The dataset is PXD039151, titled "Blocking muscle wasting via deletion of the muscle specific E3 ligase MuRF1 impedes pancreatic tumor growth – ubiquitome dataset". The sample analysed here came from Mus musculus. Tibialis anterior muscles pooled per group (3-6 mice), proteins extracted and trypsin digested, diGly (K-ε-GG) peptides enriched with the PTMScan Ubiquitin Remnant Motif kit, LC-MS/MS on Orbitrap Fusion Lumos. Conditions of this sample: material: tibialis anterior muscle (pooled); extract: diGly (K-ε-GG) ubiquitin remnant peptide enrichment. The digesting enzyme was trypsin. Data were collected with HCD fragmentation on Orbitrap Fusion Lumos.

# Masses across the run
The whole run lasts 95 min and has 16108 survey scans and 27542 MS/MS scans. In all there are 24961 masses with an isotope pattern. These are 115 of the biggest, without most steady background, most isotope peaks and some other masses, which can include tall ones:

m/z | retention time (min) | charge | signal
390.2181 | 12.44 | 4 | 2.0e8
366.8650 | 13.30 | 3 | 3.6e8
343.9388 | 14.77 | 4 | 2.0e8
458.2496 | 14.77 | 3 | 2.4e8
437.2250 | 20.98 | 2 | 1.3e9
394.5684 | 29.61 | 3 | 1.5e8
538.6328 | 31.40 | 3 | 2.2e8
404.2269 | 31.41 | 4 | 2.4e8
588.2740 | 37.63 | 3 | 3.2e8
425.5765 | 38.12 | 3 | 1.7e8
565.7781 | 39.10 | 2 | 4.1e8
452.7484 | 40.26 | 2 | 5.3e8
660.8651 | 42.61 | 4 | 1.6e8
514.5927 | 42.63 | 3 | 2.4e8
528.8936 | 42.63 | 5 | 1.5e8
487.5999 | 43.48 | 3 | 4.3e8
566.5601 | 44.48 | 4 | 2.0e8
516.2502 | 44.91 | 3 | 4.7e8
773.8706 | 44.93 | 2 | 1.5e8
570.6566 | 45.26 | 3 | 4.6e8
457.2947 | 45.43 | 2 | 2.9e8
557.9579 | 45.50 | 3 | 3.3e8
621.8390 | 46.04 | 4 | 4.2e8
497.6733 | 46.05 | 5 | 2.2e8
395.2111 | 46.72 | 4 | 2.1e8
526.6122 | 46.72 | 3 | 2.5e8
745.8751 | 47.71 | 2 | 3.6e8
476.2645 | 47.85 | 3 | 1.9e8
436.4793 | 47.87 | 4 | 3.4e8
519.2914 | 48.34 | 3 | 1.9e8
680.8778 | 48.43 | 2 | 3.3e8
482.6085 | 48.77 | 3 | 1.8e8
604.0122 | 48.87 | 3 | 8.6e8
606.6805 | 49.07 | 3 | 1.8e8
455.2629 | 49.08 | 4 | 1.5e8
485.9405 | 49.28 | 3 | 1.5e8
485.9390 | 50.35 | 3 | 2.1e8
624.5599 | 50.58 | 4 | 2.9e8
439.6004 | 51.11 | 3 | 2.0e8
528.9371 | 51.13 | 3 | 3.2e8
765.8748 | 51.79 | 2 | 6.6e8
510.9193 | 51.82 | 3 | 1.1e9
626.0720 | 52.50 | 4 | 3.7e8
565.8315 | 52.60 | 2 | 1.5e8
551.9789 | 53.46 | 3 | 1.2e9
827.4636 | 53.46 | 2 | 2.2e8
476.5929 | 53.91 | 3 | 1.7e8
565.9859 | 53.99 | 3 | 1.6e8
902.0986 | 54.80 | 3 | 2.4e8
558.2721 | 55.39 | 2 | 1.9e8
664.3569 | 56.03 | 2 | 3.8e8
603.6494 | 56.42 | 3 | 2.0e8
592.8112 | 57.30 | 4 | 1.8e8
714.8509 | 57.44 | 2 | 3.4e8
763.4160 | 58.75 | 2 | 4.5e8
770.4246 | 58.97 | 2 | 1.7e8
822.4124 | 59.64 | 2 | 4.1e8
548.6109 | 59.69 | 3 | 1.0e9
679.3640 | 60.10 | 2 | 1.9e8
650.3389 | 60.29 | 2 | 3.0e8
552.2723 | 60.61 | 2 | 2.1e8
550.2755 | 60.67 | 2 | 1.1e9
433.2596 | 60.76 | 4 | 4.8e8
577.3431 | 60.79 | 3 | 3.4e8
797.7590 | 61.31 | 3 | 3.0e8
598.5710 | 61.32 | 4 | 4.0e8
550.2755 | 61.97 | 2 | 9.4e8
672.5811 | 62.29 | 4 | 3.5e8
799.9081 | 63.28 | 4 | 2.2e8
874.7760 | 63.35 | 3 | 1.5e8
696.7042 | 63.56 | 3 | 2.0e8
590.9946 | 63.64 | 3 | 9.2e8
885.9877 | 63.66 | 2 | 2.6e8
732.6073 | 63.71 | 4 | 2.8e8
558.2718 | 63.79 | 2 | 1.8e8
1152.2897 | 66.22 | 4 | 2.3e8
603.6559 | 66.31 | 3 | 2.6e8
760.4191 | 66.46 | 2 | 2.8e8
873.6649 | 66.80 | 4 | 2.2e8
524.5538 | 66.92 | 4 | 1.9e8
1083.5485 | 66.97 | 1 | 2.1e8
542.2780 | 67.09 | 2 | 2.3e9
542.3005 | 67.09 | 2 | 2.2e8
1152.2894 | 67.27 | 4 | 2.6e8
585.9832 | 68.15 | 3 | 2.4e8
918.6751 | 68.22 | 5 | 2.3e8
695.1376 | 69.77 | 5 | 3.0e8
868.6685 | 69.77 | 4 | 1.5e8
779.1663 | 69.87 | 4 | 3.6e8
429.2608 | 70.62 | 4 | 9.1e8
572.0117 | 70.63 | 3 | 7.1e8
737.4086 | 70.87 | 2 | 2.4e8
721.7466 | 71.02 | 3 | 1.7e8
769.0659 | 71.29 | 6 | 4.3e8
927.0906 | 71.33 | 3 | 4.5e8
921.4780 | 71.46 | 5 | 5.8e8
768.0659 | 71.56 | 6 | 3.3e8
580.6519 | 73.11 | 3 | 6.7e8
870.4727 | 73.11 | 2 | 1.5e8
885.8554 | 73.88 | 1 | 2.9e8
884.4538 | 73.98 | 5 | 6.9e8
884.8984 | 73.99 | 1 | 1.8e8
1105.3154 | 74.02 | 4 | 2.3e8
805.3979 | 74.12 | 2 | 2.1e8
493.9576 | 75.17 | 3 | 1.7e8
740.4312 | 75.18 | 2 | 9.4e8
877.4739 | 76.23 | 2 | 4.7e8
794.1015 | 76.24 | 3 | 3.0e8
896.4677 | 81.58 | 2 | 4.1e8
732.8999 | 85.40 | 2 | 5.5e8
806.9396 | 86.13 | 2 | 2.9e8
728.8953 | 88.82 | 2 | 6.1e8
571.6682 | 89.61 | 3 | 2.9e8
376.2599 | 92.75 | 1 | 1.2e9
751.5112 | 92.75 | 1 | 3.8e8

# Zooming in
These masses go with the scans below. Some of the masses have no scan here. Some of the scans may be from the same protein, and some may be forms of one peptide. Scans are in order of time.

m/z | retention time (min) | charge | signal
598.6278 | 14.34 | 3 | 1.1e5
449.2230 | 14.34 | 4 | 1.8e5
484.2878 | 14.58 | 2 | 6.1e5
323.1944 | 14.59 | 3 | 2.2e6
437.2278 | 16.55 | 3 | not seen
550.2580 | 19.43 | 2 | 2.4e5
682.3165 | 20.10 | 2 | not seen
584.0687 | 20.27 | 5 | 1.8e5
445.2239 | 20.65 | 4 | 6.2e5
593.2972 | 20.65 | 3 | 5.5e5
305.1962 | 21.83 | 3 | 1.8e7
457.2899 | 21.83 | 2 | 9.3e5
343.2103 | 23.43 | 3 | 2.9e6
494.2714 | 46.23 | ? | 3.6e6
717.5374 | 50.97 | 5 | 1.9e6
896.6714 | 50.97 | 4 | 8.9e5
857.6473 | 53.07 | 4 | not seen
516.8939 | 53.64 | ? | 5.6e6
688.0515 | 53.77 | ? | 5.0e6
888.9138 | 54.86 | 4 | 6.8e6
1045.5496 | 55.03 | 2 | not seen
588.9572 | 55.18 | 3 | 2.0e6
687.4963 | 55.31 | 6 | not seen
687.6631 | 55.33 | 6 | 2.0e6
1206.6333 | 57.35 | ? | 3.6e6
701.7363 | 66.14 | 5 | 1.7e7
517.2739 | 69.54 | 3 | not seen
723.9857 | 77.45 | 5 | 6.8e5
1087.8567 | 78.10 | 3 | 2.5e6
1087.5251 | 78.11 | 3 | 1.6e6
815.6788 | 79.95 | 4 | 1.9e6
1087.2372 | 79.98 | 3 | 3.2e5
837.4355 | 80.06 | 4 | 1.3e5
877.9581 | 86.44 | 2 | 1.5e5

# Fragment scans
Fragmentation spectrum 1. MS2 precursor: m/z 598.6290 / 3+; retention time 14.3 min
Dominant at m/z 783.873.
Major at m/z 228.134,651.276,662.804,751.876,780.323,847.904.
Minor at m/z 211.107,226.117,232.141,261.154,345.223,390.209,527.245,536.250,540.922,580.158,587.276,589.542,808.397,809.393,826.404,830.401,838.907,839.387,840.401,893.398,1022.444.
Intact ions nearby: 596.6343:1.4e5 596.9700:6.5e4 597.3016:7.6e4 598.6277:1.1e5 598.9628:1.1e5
Interpreted peaks: 536.25 (y_4), 651.28 (y_5), 780.32 (y_6), 893.40 (y_7), 1022.44 (y_8), 662.80 (y_11^2), 783.87 (y_12^2), 847.90 (y_13^2), 228.13 (b_2), 587.28 (y_5-CH4SO), 751.88 (y_12-CH4SO^2), 838.91 (y_13-H2O^2), 839.39 (y_13-NH3^2), 211.11 (b_2-NH3)
First choice: VQK[GG]SSKELEDM[Oxidation]NQK
ID confidence: 90%
Runners-up: VQKSSK[GG]ELEDM[Oxidation]NQK, probability 5%
Protein: Troponin I, fast skeletal muscle (Tnni2, P13412)

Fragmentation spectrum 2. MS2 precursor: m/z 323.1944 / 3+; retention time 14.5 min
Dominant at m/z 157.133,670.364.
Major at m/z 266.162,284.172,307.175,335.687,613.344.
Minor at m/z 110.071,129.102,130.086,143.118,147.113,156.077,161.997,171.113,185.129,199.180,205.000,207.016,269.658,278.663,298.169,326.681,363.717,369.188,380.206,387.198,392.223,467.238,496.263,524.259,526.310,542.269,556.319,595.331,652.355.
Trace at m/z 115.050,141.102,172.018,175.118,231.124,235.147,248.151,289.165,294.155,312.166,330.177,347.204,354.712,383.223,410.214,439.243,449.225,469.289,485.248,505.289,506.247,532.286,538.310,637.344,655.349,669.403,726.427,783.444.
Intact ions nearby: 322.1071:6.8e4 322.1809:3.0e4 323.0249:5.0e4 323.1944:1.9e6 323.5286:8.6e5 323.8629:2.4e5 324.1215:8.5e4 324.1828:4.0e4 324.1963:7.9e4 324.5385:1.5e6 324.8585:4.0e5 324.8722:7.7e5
Interpreted peaks: 147.11 (y_1), 284.17 (y_2), 526.31 (y_3), 613.34 (y_4), 307.18 (y_4^2), 670.36 (y_5), 335.69 (y_5^2), 783.44 (y_6), 392.22 (y_6^2), 185.13 (b_2), 129.10 (y_1-H2O), 130.09 (y_1-NH3), 266.16 (y_2-H2O), 595.33 (y_4-H2O), 298.17 (y_4-H2O^2), 652.36 (y_5-H2O), 326.68 (y_5-H2O^2), 383.22 (y_6-H2O^2), 157.13 (a_2), 143.12 (int(LG-CO)), 171.11 (int(LG)), 312.17 (int(SK[GG]-H2O)), 330.18 (int(SK[GG])), 369.19 (int(GSK[GG]-H2O)), 380.21 (int(K[GG]H)), 387.20 (int(GSK[GG])), 449.23 (int(SK[GG]H-H2O)), 467.24 (int(SK[GG]H)), 524.26 (int(GSK[GG]H)), 110.07 (imm. H)
First choice: ALLGSK[GG]HK
ID confidence: 99%
Protein: Troponin I, fast skeletal muscle (Tnni2, P13412) (or a close relative)

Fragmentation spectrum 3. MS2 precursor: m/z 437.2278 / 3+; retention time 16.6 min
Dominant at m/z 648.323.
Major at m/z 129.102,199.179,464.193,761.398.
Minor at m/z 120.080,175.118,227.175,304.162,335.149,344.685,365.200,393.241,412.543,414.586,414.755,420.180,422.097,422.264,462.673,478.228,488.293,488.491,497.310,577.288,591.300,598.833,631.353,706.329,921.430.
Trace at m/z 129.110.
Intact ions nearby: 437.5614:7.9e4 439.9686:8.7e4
Interpreted peaks: 175.12 (y_1), 304.16 (y_2), 464.19 (y_3), 706.33 (y_4), 921.43 (y_6), 591.30 (y_8^2), 120.08 (imm. F)
First choice: KIFTNK[GG]C[Carbamidomethyl]ER
ID confidence: 98%
Protein: AN1-type zinc finger protein 2B (Zfand2b, Q91X58)

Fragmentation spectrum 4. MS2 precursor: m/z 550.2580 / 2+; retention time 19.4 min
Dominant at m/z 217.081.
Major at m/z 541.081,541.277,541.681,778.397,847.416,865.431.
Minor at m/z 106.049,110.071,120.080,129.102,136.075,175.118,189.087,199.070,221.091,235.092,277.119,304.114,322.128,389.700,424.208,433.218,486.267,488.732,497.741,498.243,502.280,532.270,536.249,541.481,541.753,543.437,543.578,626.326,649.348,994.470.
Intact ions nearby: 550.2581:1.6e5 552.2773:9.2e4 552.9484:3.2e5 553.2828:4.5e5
Interpreted peaks: 106.05 (y_1), 235.09 (y_2), 322.13 (y_3), 502.28 (b_3), 649.35 (b_4), 778.40 (b_5), 389.70 (b_5^2), 865.43 (b_6), 433.22 (b_6^2), 994.47 (b_7), 497.74 (b_7^2), 217.08 (y_2-H2O), 304.11 (y_3-H2O), 847.42 (b_6-H2O), 424.21 (b_6-H2O^2), 488.73 (b_7-H2O^2), 541.75 (parent-NH3^2), 277.12 (int(FE)), 120.08 (imm. F), 498.24 (b_7^2 isotope)
First choice: KK[GG]MFESES
ID confidence: 95%
Protein: Troponin I, fast skeletal muscle (Tnni2, P13412)

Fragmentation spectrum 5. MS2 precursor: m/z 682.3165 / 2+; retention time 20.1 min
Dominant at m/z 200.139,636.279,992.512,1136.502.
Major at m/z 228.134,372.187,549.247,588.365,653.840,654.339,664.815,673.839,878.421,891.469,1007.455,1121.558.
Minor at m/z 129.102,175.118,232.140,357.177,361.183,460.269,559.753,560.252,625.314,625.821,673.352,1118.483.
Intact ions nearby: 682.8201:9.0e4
Interpreted peaks: 175.12 (y_1), 232.14 (y_2), 361.18 (y_3), 549.25 (y_5), 636.28 (y_6), 878.42 (y_7), 1007.46 (y_8), 1136.50 (y_9), 228.13 (b_2), 357.18 (b_3), 1118.48 (y_9-H2O), 559.75 (y_9-H2O^2), 200.14 (a_2), 372.19 (int(EK[GG])), 560.25 (y_9-H2O^2 isotope)
First choice: NIEEK[GG]SGMEGR
ID confidence: 99%
Protein: Troponin I, fast skeletal muscle (Tnni2, P13412)

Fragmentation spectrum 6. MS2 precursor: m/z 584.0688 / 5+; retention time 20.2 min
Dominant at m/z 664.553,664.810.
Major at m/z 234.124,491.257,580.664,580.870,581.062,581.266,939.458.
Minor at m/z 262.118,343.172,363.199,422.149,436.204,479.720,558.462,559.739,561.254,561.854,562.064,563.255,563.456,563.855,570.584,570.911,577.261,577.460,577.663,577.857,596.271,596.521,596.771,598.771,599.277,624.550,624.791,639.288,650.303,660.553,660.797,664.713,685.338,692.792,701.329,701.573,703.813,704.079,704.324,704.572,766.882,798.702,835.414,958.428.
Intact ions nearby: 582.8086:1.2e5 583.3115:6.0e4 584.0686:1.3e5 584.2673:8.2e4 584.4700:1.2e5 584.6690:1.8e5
Interpreted peaks: 363.20 (y_3), 491.26 (y_4), 685.34 (y_6), 343.17 (y_6^2), 436.20 (y_8^2), 958.43 (y_9), 479.72 (y_9^2), 559.74 (y_10^2), 692.79 (y_12^2), 570.58 (y_15^3), 262.12 (b_2), 422.15 (b_3), 766.88 (b_11^2), 835.41 (b_12^2), 234.12 (a_2), 580.66 (parent-NH3^5), 580.87 (parent-NH3^5 isotope)
First choice: NFC[Carbamidomethyl]IK[GG]HRHPLDHEC[Carbamidomethyl]SGEGHQTSR
ID confidence: 99%
Protein: AN1-type zinc finger protein 2B (Zfand2b, Q91X58)

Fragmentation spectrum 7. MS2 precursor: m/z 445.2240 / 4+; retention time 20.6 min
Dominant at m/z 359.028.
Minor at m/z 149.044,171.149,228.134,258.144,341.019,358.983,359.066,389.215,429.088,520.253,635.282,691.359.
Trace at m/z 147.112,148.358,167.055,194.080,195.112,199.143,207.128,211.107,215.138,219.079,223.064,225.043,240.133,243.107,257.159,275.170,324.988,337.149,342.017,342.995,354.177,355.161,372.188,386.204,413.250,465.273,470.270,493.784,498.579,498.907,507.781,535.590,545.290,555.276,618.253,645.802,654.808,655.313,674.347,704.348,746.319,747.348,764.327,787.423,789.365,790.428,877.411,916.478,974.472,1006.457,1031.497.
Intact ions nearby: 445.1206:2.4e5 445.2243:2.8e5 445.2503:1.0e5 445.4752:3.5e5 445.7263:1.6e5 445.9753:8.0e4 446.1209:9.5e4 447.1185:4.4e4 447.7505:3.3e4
Relative to scan 1, this peptide measures about 16.00 Da lighter. The peaks in common include that scan's b_2. Shifted by that mass: scan 1's y_4 to 520.25, y_5 to 635.28, y_6 to 764.33, y_7 to 877.41, y_8 to 1006.46.
Interpreted peaks: 147.11 (y_1), 275.17 (y_2), 389.22 (y_3), 195.11 (y_3^2), 520.25 (y_4), 635.28 (y_5), 764.33 (y_6), 877.41 (y_7), 1006.46 (y_8), 654.81 (y_11^2), 228.13 (b_2), 470.27 (b_3), 258.14 (b_6^3), 507.78 (b_8^2), 257.16 (y_2-H2O), 372.19 (y_3-NH3), 618.25 (y_5-NH3), 746.32 (y_6-H2O), 645.80 (y_11-H2O^2), 211.11 (b_2-NH3), 655.31 (y_11^2 isotope)
First choice: VQK[GG]SSKELEDMNQK
ID confidence: 98%
Protein: Troponin I, fast skeletal muscle (Tnni2, P13412)

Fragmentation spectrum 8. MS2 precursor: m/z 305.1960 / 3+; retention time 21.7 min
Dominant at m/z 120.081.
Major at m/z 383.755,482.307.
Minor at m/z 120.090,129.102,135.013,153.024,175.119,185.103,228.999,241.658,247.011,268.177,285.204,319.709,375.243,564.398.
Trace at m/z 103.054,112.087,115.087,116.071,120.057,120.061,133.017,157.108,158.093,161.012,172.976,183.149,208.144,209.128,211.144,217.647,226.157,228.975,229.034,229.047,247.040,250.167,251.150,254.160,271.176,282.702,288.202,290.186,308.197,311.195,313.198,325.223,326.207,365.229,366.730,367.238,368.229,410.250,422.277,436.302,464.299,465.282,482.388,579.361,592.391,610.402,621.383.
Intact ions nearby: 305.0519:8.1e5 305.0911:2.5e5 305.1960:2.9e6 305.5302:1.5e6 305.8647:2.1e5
Interpreted peaks: 175.12 (y_1), 288.20 (y_2), 482.31 (y_4), 241.66 (y_4^2), 319.71 (y_5^2), 383.76 (y_6^2), 157.11 (y_1-H2O), 158.09 (y_1-NH3), 271.18 (y_2-NH3), 368.23 (y_3-NH3), 464.30 (y_4-H2O), 465.28 (y_4-NH3), 621.38 (y_5-NH3), 311.20 (y_5-NH3^2), 375.24 (y_6-NH3^2), 183.15 (int(PL-CO)), 211.14 (int(PL)), 254.16 (int(RP)), 285.20 (int(KR)), 308.20 (int(PPL)), 112.09 (imm. R-NH3), 120.08 (imm. F)
First choice: FKRPPLR
ID confidence: 99%
Protein: Troponin I, fast skeletal muscle (Tnni2, P13412) (or a close relative)

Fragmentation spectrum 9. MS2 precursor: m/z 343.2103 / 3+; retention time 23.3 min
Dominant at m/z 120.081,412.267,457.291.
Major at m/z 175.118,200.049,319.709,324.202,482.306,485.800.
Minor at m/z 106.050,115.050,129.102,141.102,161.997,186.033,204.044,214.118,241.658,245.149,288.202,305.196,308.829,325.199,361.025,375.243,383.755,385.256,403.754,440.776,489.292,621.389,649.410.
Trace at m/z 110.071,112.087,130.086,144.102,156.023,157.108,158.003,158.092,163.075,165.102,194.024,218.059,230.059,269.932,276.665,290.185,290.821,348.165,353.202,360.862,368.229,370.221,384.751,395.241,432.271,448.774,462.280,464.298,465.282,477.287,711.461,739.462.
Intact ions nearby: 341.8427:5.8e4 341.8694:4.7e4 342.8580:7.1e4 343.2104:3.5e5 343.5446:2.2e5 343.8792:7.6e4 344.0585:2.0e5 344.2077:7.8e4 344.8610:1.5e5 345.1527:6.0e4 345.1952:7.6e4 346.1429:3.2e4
Relative to scan 8, the neutral mass is about 114.04 Da heavier. Recurring here: scan 8's y_1, y_2, y_4, y_4^2 and y_5^2. Shifted by that mass, divided by the ion's charge: scan 8's y_6^2 to 440.78.
Interpreted peaks: 175.12 (y_1), 288.20 (y_2), 385.26 (y_3), 482.31 (y_4), 241.66 (y_4^2), 319.71 (y_5^2), 440.78 (y_6^2), 157.11 (y_1-H2O), 158.09 (y_1-NH3), 368.23 (y_3-NH3), 464.30 (y_4-H2O), 465.28 (y_4-NH3), 621.39 (y_5-NH3), 112.09 (imm. R-NH3), 120.08 (imm. F)
First choice: FK[GG]RPPLR
ID confidence: 99%
Protein: Troponin I, fast skeletal muscle (Tnni2, P13412) (or a close relative)

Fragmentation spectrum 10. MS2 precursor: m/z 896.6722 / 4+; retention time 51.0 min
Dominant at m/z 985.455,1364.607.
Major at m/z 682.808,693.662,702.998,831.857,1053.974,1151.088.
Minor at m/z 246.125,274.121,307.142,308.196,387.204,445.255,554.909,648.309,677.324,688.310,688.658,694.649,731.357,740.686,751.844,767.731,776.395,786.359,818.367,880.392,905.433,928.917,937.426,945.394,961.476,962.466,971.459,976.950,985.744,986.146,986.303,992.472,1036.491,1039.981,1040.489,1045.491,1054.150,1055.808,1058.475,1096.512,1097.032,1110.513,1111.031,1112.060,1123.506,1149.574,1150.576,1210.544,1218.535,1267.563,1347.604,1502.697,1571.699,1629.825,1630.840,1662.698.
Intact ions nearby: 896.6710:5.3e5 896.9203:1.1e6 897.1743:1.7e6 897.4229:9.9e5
Interpreted peaks: 307.14 (y_2), 677.32 (y_5), 776.40 (y_6), 905.43 (y_7), 992.47 (y_8), 1123.51 (y_9), 1210.54 (y_10), 1267.56 (y_11), 1364.61 (y_12), 682.81 (y_12^2), 961.48 (y_17^2), 1502.70 (b_12), 751.84 (b_12^2), 1662.70 (b_13), 831.86 (b_13^2), 554.91 (b_13^3), 880.39 (b_14^2), 928.92 (b_15^2), 985.46 (b_16^2), 1053.97 (b_17^2), 703.00 (b_17^3), 1110.51 (b_18^2), 740.69 (b_18^3), 1347.60 (b_11-H2O), 976.95 (b_16-NH3^2), 1045.49 (b_17-NH3^2), 246.13 (int(LC[Carbamidomethyl]-CO)), 274.12 (int(LC[Carbamidomethyl])), 308.20 (int(PPL)), 445.26 (int(PPLH))
First choice: RESEKENYLSEHC[Carbamidomethyl]PPLHIPGSMSEVQELC[Carbamidomethyl]K
ID confidence: 99%
Protein: Troponin I, fast skeletal muscle (Tnni2, P13412)

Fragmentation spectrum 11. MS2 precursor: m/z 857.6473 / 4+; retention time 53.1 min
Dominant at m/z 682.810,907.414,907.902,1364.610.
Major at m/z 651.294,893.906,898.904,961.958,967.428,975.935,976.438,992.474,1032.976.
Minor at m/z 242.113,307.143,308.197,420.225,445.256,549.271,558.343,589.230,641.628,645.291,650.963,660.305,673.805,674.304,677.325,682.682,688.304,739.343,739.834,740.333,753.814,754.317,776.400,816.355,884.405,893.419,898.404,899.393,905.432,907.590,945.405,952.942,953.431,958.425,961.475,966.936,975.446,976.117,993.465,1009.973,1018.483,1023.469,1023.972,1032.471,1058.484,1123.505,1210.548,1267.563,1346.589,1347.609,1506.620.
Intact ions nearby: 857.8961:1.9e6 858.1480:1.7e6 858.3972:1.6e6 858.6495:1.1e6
Relative to scan 10, the neutral mass is about 156.10 Da lighter. Shared peaks include that scan's y_7, y_8, y_9, y_10, y_11, y_12, y_12^2 and y_17^2. Moved by the same mass, divided by the ion's charge: scan 10's b_12 to 1346.59 (b_11 here), b_12^2 to 673.81 (b_11^2 here), b_13 to 1506.62 (b_12 here), b_13^2 to 753.81 (b_12^2 here), b_16^2 to 907.41 (b_15^2 here).
Interpreted peaks: 307.14 (y_2), 420.23 (y_3), 549.27 (y_4), 677.33 (y_5), 776.40 (y_6), 905.43 (y_7), 992.47 (y_8), 1123.51 (y_9), 1210.55 (y_10), 1267.56 (y_11), 1364.61 (y_12), 682.81 (y_12^2), 739.34 (y_13^2), 961.48 (y_17^2), 993.47 (b_8), 1346.59 (b_11), 673.81 (b_11^2), 1506.62 (b_12), 753.81 (b_12^2), 907.41 (b_15^2), 975.94 (b_16^2), 650.96 (b_16^3), 1032.47 (b_17^2), 660.31 (y_5-NH3), 1347.61 (y_12-NH3), 674.30 (y_12-NH3^2), 1032.98 (y_18-NH3^2), 975.45 (b_8-H2O), 976.44 (b_8-NH3), 898.40 (b_15-H2O^2), 898.90 (b_15-NH3^2), 966.94 (b_16-H2O^2), 967.43 (b_16-NH3^2), 1023.47 (b_17-H2O^2), 1023.97 (b_17-NH3^2), 242.11 (int(PGS)), 308.20 (int(PPL)), 445.26 (int(PPLH)), 558.34 (int(PPLHI)), 589.23 (int(PGSMSE)), 651.29 (b_16^3 isotope), 754.32 (b_12^2 isotope)
First choice: ESEKENYLSEHC[Carbamidomethyl]PPLHIPGSMSEVQELC[Carbamidomethyl]K
ID confidence: 99%
Protein: Troponin I, fast skeletal muscle (Tnni2, P13412)

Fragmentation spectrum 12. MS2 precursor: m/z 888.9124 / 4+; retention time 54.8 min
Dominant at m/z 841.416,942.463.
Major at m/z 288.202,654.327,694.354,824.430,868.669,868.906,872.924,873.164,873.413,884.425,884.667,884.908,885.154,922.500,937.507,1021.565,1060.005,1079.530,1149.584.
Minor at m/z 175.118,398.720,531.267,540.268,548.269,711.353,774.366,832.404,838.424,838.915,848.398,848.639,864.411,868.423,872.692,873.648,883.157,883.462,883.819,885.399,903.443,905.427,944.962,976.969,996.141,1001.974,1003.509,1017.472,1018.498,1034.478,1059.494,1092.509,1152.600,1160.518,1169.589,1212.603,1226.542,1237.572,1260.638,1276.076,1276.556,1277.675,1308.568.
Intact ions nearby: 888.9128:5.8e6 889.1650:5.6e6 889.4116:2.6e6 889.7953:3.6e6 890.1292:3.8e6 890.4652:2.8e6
Interpreted peaks: nothing assigned
First choice: none found

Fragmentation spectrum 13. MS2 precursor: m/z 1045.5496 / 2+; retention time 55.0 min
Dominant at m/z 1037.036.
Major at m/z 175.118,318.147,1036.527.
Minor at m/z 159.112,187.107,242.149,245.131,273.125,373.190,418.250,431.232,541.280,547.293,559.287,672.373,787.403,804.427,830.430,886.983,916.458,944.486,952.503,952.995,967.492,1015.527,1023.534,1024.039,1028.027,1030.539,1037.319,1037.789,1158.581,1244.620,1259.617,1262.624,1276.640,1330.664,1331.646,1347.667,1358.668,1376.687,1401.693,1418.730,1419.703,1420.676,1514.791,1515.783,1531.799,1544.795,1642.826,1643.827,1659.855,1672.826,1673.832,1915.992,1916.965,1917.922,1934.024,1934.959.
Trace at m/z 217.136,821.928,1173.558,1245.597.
Interpreted peaks: 175.12 (y_1), 418.25 (y_3), 547.29 (y_4), 804.43 (y_6), 1276.64 (y_10), 1347.67 (y_11), 1418.73 (y_12), 1531.80 (y_13), 1659.86 (y_14), 830.43 (y_14^2), 886.98 (y_15^2), 952.50 (y_16^2), 187.11 (b_2), 318.15 (b_3), 431.23 (b_4), 559.29 (b_5), 672.37 (b_6), 1672.83 (b_15), 1915.99 (b_17), 787.40 (y_6-NH3), 1158.58 (y_9-NH3), 1259.62 (y_10-NH3), 1330.66 (y_11-NH3), 1401.69 (y_12-NH3), 1514.79 (y_13-NH3), 1642.83 (y_14-NH3), 821.93 (y_14-NH3^2), 541.28 (b_5-H2O), 159.11 (a_2), 1036.53 (parent-H2O^2), 1037.04 (parent-NH3^2), 217.14 (int(ML-CO)), 242.15 (int(LQ)), 245.13 (int(ML)), 373.19 (int(MLQ)), 1515.78 (y_13-NH3 isotope), 1643.83 (y_14-NH3 isotope), 1673.83 (b_15 isotope)
First choice: SVMLQIAATELEKEESRR
ID confidence: 99%
Protein: Troponin I, fast skeletal muscle (Tnni2, P13412)

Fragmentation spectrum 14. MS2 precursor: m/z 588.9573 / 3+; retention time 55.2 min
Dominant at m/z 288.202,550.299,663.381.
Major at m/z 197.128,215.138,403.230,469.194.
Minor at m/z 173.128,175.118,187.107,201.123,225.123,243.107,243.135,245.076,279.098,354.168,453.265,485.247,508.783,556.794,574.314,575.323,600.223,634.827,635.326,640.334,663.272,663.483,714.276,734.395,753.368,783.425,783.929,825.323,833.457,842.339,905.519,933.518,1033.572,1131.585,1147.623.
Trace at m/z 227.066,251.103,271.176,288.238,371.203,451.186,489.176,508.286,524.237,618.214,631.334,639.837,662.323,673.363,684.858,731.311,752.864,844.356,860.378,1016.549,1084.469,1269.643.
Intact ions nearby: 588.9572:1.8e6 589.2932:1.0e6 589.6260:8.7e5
Interpreted peaks: 175.12 (y_1), 288.20 (y_2), 403.23 (y_3), 550.30 (y_4), 663.38 (y_5), 905.52 (y_6), 453.27 (y_6^2), 1033.57 (y_7), 1147.62 (y_8), 574.31 (y_8^2), 639.84 (y_9^2), 243.14 (b_2), 271.18 (y_2-NH3), 1016.55 (y_7-NH3), 508.29 (y_7-H2O^2), 508.78 (y_7-NH3^2), 631.33 (y_9-NH3^2), 752.86 (y_11-H2O^2), 753.37 (y_11-NH3^2), 225.12 (b_2-H2O), 354.17 (b_3-H2O), 469.19 (b_4-H2O), 600.22 (b_5-H2O), 714.28 (b_6-H2O), 842.34 (b_7-H2O), 1084.47 (b_8-H2O), 215.14 (a_2), 227.07 (int(ED-H2O)), 243.11 (int(NQ)), 245.08 (int(ED)), 371.20 (int(QK[GG])), 485.25 (int(NQK[GG])), 489.18 (int(DMNQ)), 640.33 (y_9^2 isotope)
First choice: ELEDMNQK[GG]LFDLR
ID confidence: 99%
Protein: Troponin I, fast skeletal muscle (Tnni2, P13412)

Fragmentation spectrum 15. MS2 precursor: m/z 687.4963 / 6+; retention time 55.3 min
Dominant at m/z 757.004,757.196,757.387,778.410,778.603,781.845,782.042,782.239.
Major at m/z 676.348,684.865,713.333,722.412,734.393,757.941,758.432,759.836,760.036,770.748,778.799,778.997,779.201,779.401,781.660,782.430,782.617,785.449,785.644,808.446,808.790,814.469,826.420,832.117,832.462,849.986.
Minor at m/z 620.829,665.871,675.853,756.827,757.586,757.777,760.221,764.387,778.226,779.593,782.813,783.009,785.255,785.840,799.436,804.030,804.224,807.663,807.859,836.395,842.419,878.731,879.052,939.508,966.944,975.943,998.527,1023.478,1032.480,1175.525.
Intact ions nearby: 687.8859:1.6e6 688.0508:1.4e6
Interpreted peaks: 998.53 (y_7), 620.83 (y_9^2), 684.87 (y_10^2), 734.39 (y_11^2), 842.42 (y_13^2), 975.94 (b_16^2), 1032.48 (b_17^2), 675.85 (y_10-H2O^2), 676.35 (y_10-NH3^2), 966.94 (b_16-H2O^2), 1023.48 (b_17-H2O^2)
First choice: ESEKENYLSEHC[Carbamidomethyl]PPLHIPGSMSEVQELC[Carbamidomethyl]K[GG]QLHAK as its M+1 isotope
ID confidence: 35%
Runners-up: ESEKENYLSEHC[Carbamidomethyl]PPLHIPGSMSEVQELC[Carbamidomethyl]KQLHAK[GG] as its M+1 isotope, probability 25%
Protein: Troponin I, fast skeletal muscle (Tnni2, P13412), if the peptide is right

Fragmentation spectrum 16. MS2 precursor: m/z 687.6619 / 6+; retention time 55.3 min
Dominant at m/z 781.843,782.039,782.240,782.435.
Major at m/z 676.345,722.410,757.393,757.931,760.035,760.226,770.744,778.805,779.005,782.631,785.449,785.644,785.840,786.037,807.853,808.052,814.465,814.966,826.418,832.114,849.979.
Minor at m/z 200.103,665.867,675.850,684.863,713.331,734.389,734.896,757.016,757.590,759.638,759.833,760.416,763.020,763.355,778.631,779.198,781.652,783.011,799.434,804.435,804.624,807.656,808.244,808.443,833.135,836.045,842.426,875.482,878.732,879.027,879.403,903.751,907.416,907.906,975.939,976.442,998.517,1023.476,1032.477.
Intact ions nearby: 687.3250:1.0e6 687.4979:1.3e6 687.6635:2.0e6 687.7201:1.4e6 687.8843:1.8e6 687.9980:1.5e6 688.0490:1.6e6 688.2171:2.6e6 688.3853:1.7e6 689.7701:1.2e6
Interpreted peaks: 998.52 (y_7), 684.86 (y_10^2), 734.39 (y_11^2), 842.43 (y_13^2), 907.42 (b_15^2), 975.94 (b_16^2), 1032.48 (b_17^2), 675.85 (y_10-H2O^2), 676.35 (y_10-NH3^2), 1023.48 (b_17-H2O^2), 734.90 (y_11^2 isotope), 976.44 (b_16^2 isotope)
First choice: ESEKENYLSEHC[Carbamidomethyl]PPLHIPGSMSEVQELC[Carbamidomethyl]KQLHAK[GG] as its M+2 isotope
ID confidence: 40%
Runners-up: ESEKENYLSEHC[Carbamidomethyl]PPLHIPGSMSEVQELC[Carbamidomethyl]K[GG]QLHAK as its M+2 isotope, probability 10%
Protein: Troponin I, fast skeletal muscle (Tnni2, P13412), if the peptide is right

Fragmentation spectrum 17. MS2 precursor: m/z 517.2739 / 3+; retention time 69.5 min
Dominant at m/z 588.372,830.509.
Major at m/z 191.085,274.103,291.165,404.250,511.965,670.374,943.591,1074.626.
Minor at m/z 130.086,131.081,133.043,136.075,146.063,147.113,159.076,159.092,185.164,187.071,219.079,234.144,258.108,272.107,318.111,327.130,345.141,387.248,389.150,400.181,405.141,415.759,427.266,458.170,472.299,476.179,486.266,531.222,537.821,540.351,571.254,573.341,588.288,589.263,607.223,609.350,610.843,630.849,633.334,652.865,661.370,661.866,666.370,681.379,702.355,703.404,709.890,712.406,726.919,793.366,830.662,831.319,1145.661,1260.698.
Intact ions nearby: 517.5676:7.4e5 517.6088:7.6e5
Interpreted peaks: 147.11 (y_1), 234.14 (y_2), 291.17 (y_3), 404.25 (y_4), 588.37 (y_6), 830.51 (y_7), 415.76 (y_7^2), 943.59 (y_8), 472.30 (y_8^2), 1074.63 (y_9), 537.82 (y_9^2), 1145.66 (y_10), 573.34 (y_10^2), 1260.70 (y_11), 630.85 (y_11^2), 666.37 (y_12^2), 709.89 (y_13^2), 219.08 (b_2), 405.14 (b_4), 476.18 (b_5), 607.22 (b_6), 702.36 (b_13^2), 130.09 (y_1-NH3), 272.11 (b_3-H2O), 458.17 (b_5-H2O), 191.09 (a_2), 131.08 (int(SA-CO)), 159.08 (int(SA)), 187.07 (int(AD)), 258.11 (int(ADA)), 274.10 (int(SAD)), 318.11 (int(DAM)), 345.14 (int(SADA)), 389.15 (int(ADAM)), 427.27 (int(LK[GG]A)), 540.35 (int(LK[GG]AL))
First choice: MSADAMLK[GG]ALLGSK
ID confidence: 99%
Protein: Troponin I, fast skeletal muscle (Tnni2, P13412)

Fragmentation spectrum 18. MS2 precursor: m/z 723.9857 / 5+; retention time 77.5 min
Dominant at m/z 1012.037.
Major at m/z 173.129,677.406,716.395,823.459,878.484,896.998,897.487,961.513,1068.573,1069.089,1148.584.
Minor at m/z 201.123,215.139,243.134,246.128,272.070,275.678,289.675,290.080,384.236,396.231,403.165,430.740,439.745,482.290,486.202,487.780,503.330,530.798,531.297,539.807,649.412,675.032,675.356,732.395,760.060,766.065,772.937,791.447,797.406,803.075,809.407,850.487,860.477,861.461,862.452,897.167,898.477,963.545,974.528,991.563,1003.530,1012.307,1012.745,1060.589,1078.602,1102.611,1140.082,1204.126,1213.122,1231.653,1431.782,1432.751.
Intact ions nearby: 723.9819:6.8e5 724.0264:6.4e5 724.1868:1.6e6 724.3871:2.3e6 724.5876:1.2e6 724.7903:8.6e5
Interpreted peaks: 503.33 (y_4), 732.40 (y_6), 974.53 (y_8), 1102.61 (y_9), 1231.65 (y_10), 1431.78 (y_12), 716.40 (y_12^2), 772.94 (y_13^2), 823.46 (y_14^2), 897.00 (y_15^2), 961.51 (y_16^2), 1012.04 (y_17^2), 675.03 (y_17^3), 1068.57 (y_18^2), 1148.58 (y_19^2), 766.07 (y_19^3), 1213.12 (y_20^2), 384.24 (b_3), 289.68 (b_5^2), 677.41 (b_6), 791.45 (b_7), 396.23 (b_7^2), 878.48 (b_8), 439.75 (b_8^2), 991.56 (b_9), 1078.60 (b_10), 539.81 (b_10^2), 1003.53 (y_17-NH3^2), 1140.08 (y_19-NH3^2), 1204.13 (y_20-H2O^2), 860.48 (b_8-H2O), 861.46 (b_8-NH3), 430.74 (b_8-H2O^2), 487.78 (b_9-NH3^2), 1060.59 (b_10-H2O), 530.80 (b_10-H2O^2), 531.30 (b_10-NH3^2), 649.41 (a_6), 850.49 (a_8), 173.13 (int(SL-CO)), 201.12 (int(SL)), 215.14 (int(LT)), 243.13 (int(LE)), 272.07 (int(EC[Carbamidomethyl]-H2O)), 290.08 (int(EC[Carbamidomethyl])), 403.17 (int(LEC[Carbamidomethyl]))
First choice: LRNPPVNSLSLEC[Carbamidomethyl]LTEFTISLEKLENDKSIR
ID confidence: 99%
Protein: Enoyl-CoA delta isomerase 1, mitochondrial (Eci1, P42125)

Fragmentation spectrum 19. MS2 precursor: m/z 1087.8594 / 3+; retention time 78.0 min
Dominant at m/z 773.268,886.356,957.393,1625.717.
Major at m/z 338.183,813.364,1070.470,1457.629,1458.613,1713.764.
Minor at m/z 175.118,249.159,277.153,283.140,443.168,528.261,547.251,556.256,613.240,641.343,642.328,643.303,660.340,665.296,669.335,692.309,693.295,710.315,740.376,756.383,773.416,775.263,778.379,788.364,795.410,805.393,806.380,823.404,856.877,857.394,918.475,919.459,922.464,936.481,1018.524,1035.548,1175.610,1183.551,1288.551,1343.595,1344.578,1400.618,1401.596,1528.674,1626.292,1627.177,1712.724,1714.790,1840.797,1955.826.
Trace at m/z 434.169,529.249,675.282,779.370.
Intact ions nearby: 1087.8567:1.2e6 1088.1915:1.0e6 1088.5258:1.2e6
Interpreted peaks: 175.12 (y_1), 338.18 (y_2), 613.24 (y_4), 773.27 (y_5), 886.36 (y_6), 957.39 (y_7), 1070.47 (y_8), 1183.55 (y_9), 1343.60 (y_10), 1400.62 (y_11), 1457.63 (y_12), 1528.67 (y_13), 1625.72 (y_14), 813.36 (y_14^2), 1712.72 (y_15), 856.88 (y_15^2), 1840.80 (y_17), 277.15 (b_2), 710.32 (b_6), 823.40 (b_7), 936.48 (b_8), 1035.55 (b_9), 692.31 (b_6-H2O), 693.30 (b_6-NH3), 805.39 (b_7-H2O), 806.38 (b_7-NH3), 918.48 (b_8-H2O), 919.46 (b_8-NH3), 1018.52 (b_9-NH3), 1175.61 (b_11-H2O), 249.16 (a_2), 283.14 (int(PAGG)), 434.17 (int(TSNM)), 443.17 (int(PAGGC[Carbamidomethyl])), 556.26 (int(PAGGC[Carbamidomethyl]L))
First choice: LYTSNMILVSAINGASPAGGC[Carbamidomethyl]LLALC[Carbamidomethyl]C[Carbamidomethyl]DYR as its M+1 isotope
ID confidence: 85%
Runners-up: LYTSNMILVSAIN[Deamidated]GASPAGGC[Carbamidomethyl]LLALC[Carbamidomethyl]C[Carbamidomethyl]DYR, probability 15%
Protein: Enoyl-CoA delta isomerase 1, mitochondrial (Eci1, P42125)

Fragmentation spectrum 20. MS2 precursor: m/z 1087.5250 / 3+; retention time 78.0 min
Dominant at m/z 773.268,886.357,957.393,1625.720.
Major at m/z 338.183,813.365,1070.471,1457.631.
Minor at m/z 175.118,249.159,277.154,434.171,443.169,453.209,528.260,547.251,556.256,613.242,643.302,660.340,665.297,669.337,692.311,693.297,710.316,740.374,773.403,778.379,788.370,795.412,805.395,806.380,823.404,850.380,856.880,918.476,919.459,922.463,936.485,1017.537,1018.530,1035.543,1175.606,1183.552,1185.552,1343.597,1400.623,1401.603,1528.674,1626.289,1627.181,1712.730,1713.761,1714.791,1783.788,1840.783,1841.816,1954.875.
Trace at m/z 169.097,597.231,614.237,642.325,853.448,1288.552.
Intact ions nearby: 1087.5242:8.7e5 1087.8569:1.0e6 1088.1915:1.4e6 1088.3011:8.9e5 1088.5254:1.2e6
Interpreted peaks: 175.12 (y_1), 338.18 (y_2), 453.21 (y_3), 613.24 (y_4), 773.27 (y_5), 886.36 (y_6), 957.39 (y_7), 1070.47 (y_8), 1183.55 (y_9), 1343.60 (y_10), 1400.62 (y_11), 1457.63 (y_12), 1528.67 (y_13), 1625.72 (y_14), 813.37 (y_14^2), 1712.73 (y_15), 856.88 (y_15^2), 1783.79 (y_16), 1840.78 (y_17), 1954.88 (y_18), 277.15 (b_2), 710.32 (b_6), 823.40 (b_7), 936.49 (b_8), 1035.54 (b_9), 692.31 (b_6-H2O), 693.30 (b_6-NH3), 805.40 (b_7-H2O), 806.38 (b_7-NH3), 918.48 (b_8-H2O), 919.46 (b_8-NH3), 1017.54 (b_9-H2O), 1018.53 (b_9-NH3), 1175.61 (b_11-H2O), 249.16 (a_2), 169.10 (int(PA)), 434.17 (int(TSNM)), 443.17 (int(PAGGC[Carbamidomethyl])), 556.26 (int(PAGGC[Carbamidomethyl]L))
First choice: LYTSNMILVSAINGASPAGGC[Carbamidomethyl]LLALC[Carbamidomethyl]C[Carbamidomethyl]DYR
ID confidence: 99%
Protein: Enoyl-CoA delta isomerase 1, mitochondrial (Eci1, P42125)

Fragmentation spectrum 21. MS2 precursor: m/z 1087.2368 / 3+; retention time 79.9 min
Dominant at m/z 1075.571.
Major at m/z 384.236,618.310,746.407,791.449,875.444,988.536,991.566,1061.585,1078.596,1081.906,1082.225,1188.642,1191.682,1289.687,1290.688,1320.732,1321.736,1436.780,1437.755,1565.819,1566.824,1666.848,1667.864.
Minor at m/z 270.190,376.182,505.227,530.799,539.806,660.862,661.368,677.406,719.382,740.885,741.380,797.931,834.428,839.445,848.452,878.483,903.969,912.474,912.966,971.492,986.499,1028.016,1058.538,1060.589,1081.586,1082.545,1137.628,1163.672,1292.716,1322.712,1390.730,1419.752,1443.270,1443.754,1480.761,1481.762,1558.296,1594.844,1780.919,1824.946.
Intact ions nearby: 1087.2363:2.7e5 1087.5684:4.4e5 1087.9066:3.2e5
Against scan 18, this peptide measures about 356.20 Da lighter. The peaks in common include scan 18's b_3, b_6, b_7, b_8, b_9, b_10 and b_10^2. Moved by the same mass: that scan's y_6 to 376.18 (y_3 here), y_8 to 618.31 (y_5 here), y_9 to 746.41 (y_6 here), y_10 to 875.44 (y_7 here), y_12 to 1075.57 (y_9 here).
Interpreted peaks: 376.18 (y_3), 505.23 (y_4), 618.31 (y_5), 746.41 (y_6), 875.44 (y_7), 988.54 (y_8), 1075.57 (y_9), 1188.64 (y_10), 1289.69 (y_11), 1436.78 (y_12), 1565.82 (y_13), 1666.85 (y_14), 270.19 (b_2), 384.24 (b_3), 677.41 (b_6), 791.45 (b_7), 878.48 (b_8), 991.57 (b_9), 1078.60 (b_10), 539.81 (b_10^2), 1191.68 (b_11), 1320.73 (b_12), 660.86 (b_12^2), 1480.76 (b_13), 740.89 (b_13^2), 912.47 (b_16^2), 971.49 (y_8-NH3), 1058.54 (y_9-NH3), 1419.75 (y_12-NH3), 1082.55 (y_18-H2O^2), 1060.59 (b_10-H2O), 1061.59 (b_10-NH3), 530.80 (b_10-H2O^2), 839.45 (b_15-NH3^2), 903.97 (b_16-NH3^2), 1028.02 (b_18-NH3^2), 661.37 (b_12^2 isotope), 1290.69 (y_11 isotope), 1321.74 (b_12 isotope), 1481.76 (b_13 isotope), 1566.82 (y_13 isotope), 1667.86 (y_14 isotope)
First choice: LRNPPVNSLSLEC[Carbamidomethyl]LTEFTISLEKLENDK
ID confidence: 99%
Protein: Enoyl-CoA delta isomerase 1, mitochondrial (Eci1, P42125)

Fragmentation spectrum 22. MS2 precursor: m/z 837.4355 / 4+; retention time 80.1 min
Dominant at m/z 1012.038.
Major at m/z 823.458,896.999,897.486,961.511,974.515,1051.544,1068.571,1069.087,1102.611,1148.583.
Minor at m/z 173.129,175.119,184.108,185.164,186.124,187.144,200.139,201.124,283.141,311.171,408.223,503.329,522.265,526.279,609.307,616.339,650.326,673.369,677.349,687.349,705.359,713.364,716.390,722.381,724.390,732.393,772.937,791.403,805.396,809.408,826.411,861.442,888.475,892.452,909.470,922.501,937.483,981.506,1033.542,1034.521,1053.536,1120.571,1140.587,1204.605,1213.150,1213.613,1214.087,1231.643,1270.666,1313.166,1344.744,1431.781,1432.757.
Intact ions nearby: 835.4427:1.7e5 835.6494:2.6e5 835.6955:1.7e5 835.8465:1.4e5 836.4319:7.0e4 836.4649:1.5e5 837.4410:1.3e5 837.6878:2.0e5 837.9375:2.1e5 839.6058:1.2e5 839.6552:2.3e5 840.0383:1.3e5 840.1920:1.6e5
Against scan 18, the neutral mass is about 269.18 Da lighter. Recurring here: that scan's y_12^2, y_13^2, y_14^2, y_15^2, y_16^2, y_17^2, y_18^2 and y_19^2. Moved by the same mass: that scan's b_6 to 408.22 (b_4 here), b_7 to 522.27 (b_5 here), b_8 to 609.31 (b_6 here), b_9 to 722.38 (b_7 here), b_10 to 809.41 (b_8 here).
Interpreted peaks: 175.12 (y_1), 503.33 (y_4), 732.39 (y_6), 861.44 (y_7), 974.52 (y_8), 1102.61 (y_9), 1231.64 (y_10), 616.34 (y_10^2), 1344.74 (y_11), 1431.78 (y_12), 716.39 (y_12^2), 772.94 (y_13^2), 823.46 (y_14^2), 897.00 (y_15^2), 961.51 (y_16^2), 1012.04 (y_17^2), 1068.57 (y_18^2), 1148.58 (y_19^2), 1313.17 (y_22^2), 408.22 (b_4), 522.27 (b_5), 609.31 (b_6), 722.38 (b_7), 809.41 (b_8), 922.50 (b_9), 1051.54 (b_10), 888.48 (y_15-NH3^2), 1204.61 (y_20-NH3^2), 705.36 (b_7-NH3), 791.40 (b_8-H2O), 1033.54 (b_10-H2O), 1034.52 (b_10-NH3), 184.11 (a_2), 173.13 (int(SL-CO)), 201.12 (int(SL)), 311.17 (int(PVN))
First choice: NPPVNSLSLEC[Carbamidomethyl]LTEFTISLEKLENDKSIR
ID confidence: 98%
Protein: Enoyl-CoA delta isomerase 1, mitochondrial (Eci1, P42125)

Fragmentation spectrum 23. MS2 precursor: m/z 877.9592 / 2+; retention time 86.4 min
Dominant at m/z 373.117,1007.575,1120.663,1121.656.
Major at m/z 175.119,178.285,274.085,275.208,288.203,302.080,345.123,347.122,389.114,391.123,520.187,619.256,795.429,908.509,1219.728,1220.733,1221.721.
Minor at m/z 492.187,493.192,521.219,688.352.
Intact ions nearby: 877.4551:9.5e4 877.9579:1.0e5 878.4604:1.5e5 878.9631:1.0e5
Interpreted peaks: nothing assigned
First choice: unidentified

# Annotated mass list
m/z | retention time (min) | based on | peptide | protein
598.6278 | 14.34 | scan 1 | VQK[GG]SSKELEDM[Oxidation]NQK (site uncertain) | Tnni2
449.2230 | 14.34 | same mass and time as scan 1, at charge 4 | VQK[GG]SSKELEDM[Oxidation]NQK (site uncertain) | Tnni2
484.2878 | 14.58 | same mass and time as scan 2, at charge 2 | ALLGSK[GG]HK | Tnni2 (or a close relative)
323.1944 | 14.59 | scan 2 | ALLGSK[GG]HK | Tnni2 (or a close relative)
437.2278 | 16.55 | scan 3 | KIFTNK[GG]C[Carbamidomethyl]ER | Zfand2b
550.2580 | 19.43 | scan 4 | KK[GG]MFESES | Tnni2
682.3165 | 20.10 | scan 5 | NIEEK[GG]SGMEGR | Tnni2
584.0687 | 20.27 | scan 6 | NFC[Carbamidomethyl]IK[GG]HRHPLDHEC[Carbamidomethyl]SGEGHQTSR | Zfand2b
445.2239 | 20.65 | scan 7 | VQK[GG]SSKELEDMNQK | Tnni2
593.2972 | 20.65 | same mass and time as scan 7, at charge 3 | VQK[GG]SSKELEDMNQK | Tnni2
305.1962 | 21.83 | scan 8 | FKRPPLR | Tnni2 (or a close relative)
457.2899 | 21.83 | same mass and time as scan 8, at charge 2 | FKRPPLR | Tnni2 (or a close relative)
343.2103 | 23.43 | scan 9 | FK[GG]RPPLR | Tnni2 (or a close relative)
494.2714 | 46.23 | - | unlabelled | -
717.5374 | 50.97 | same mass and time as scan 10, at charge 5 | RESEKENYLSEHC[Carbamidomethyl]PPLHIPGSMSEVQELC[Carbamidomethyl]K | Tnni2
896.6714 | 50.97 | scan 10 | RESEKENYLSEHC[Carbamidomethyl]PPLHIPGSMSEVQELC[Carbamidomethyl]K | Tnni2
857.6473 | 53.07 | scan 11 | ESEKENYLSEHC[Carbamidomethyl]PPLHIPGSMSEVQELC[Carbamidomethyl]K | Tnni2
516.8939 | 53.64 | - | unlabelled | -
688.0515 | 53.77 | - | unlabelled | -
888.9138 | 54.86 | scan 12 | unlabelled | -
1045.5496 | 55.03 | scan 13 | SVMLQIAATELEKEESRR | Tnni2
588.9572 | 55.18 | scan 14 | ELEDMNQK[GG]LFDLR | Tnni2
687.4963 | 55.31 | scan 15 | ESEKENYLSEHC[Carbamidomethyl]PPLHIPGSMSEVQELC[Carbamidomethyl]K[GG]QLHAK as its M+1 isotope (only a guess) | Tnni2, if the peptide is right
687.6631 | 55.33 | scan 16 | ESEKENYLSEHC[Carbamidomethyl]PPLHIPGSMSEVQELC[Carbamidomethyl]KQLHAK[GG] as its M+2 isotope (only a guess) | Tnni2, if the peptide is right
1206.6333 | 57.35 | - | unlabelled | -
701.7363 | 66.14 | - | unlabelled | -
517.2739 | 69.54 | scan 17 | MSADAMLK[GG]ALLGSK | Tnni2
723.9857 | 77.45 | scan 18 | LRNPPVNSLSLEC[Carbamidomethyl]LTEFTISLEKLENDKSIR | Eci1
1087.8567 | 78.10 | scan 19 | LYTSNMILVSAINGASPAGGC[Carbamidomethyl]LLALC[Carbamidomethyl]C[Carbamidomethyl]DYR as its M+1 isotope | Eci1
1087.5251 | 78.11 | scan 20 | LYTSNMILVSAINGASPAGGC[Carbamidomethyl]LLALC[Carbamidomethyl]C[Carbamidomethyl]DYR | Eci1
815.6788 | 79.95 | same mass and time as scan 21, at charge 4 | LRNPPVNSLSLEC[Carbamidomethyl]LTEFTISLEKLENDK | Eci1
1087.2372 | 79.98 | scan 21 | LRNPPVNSLSLEC[Carbamidomethyl]LTEFTISLEKLENDK | Eci1
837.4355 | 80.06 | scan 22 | NPPVNSLSLEC[Carbamidomethyl]LTEFTISLEKLENDKSIR | Eci1
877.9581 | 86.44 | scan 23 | unlabelled | -

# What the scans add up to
- Scans 1, 2, 4, 5, 7, 8, 9, 10, 11, 13, 14 and 17: 10 peptides of Troponin I, fast skeletal muscle (Tnni2, P13412). These scans cover residues 20-66, 86-104, 107-113, 117-132 and 164-182 of its 182 residues. 2 of the peptides could also come from a close relative. Scans 15 and 16 may belong here too.
- Scans 3 and 6: 2 peptides of AN1-type zinc finger protein 2B (Zfand2b, Q91X58). These scans cover residues 94-102 and 121-143 of its 257 residues.
- Scans 18, 19, 20, 21 and 22: 4 peptides of Enoyl-CoA delta isomerase 1, mitochondrial (Eci1, P42125). These scans cover residues 49-79 and 122-151 of its 289 residues.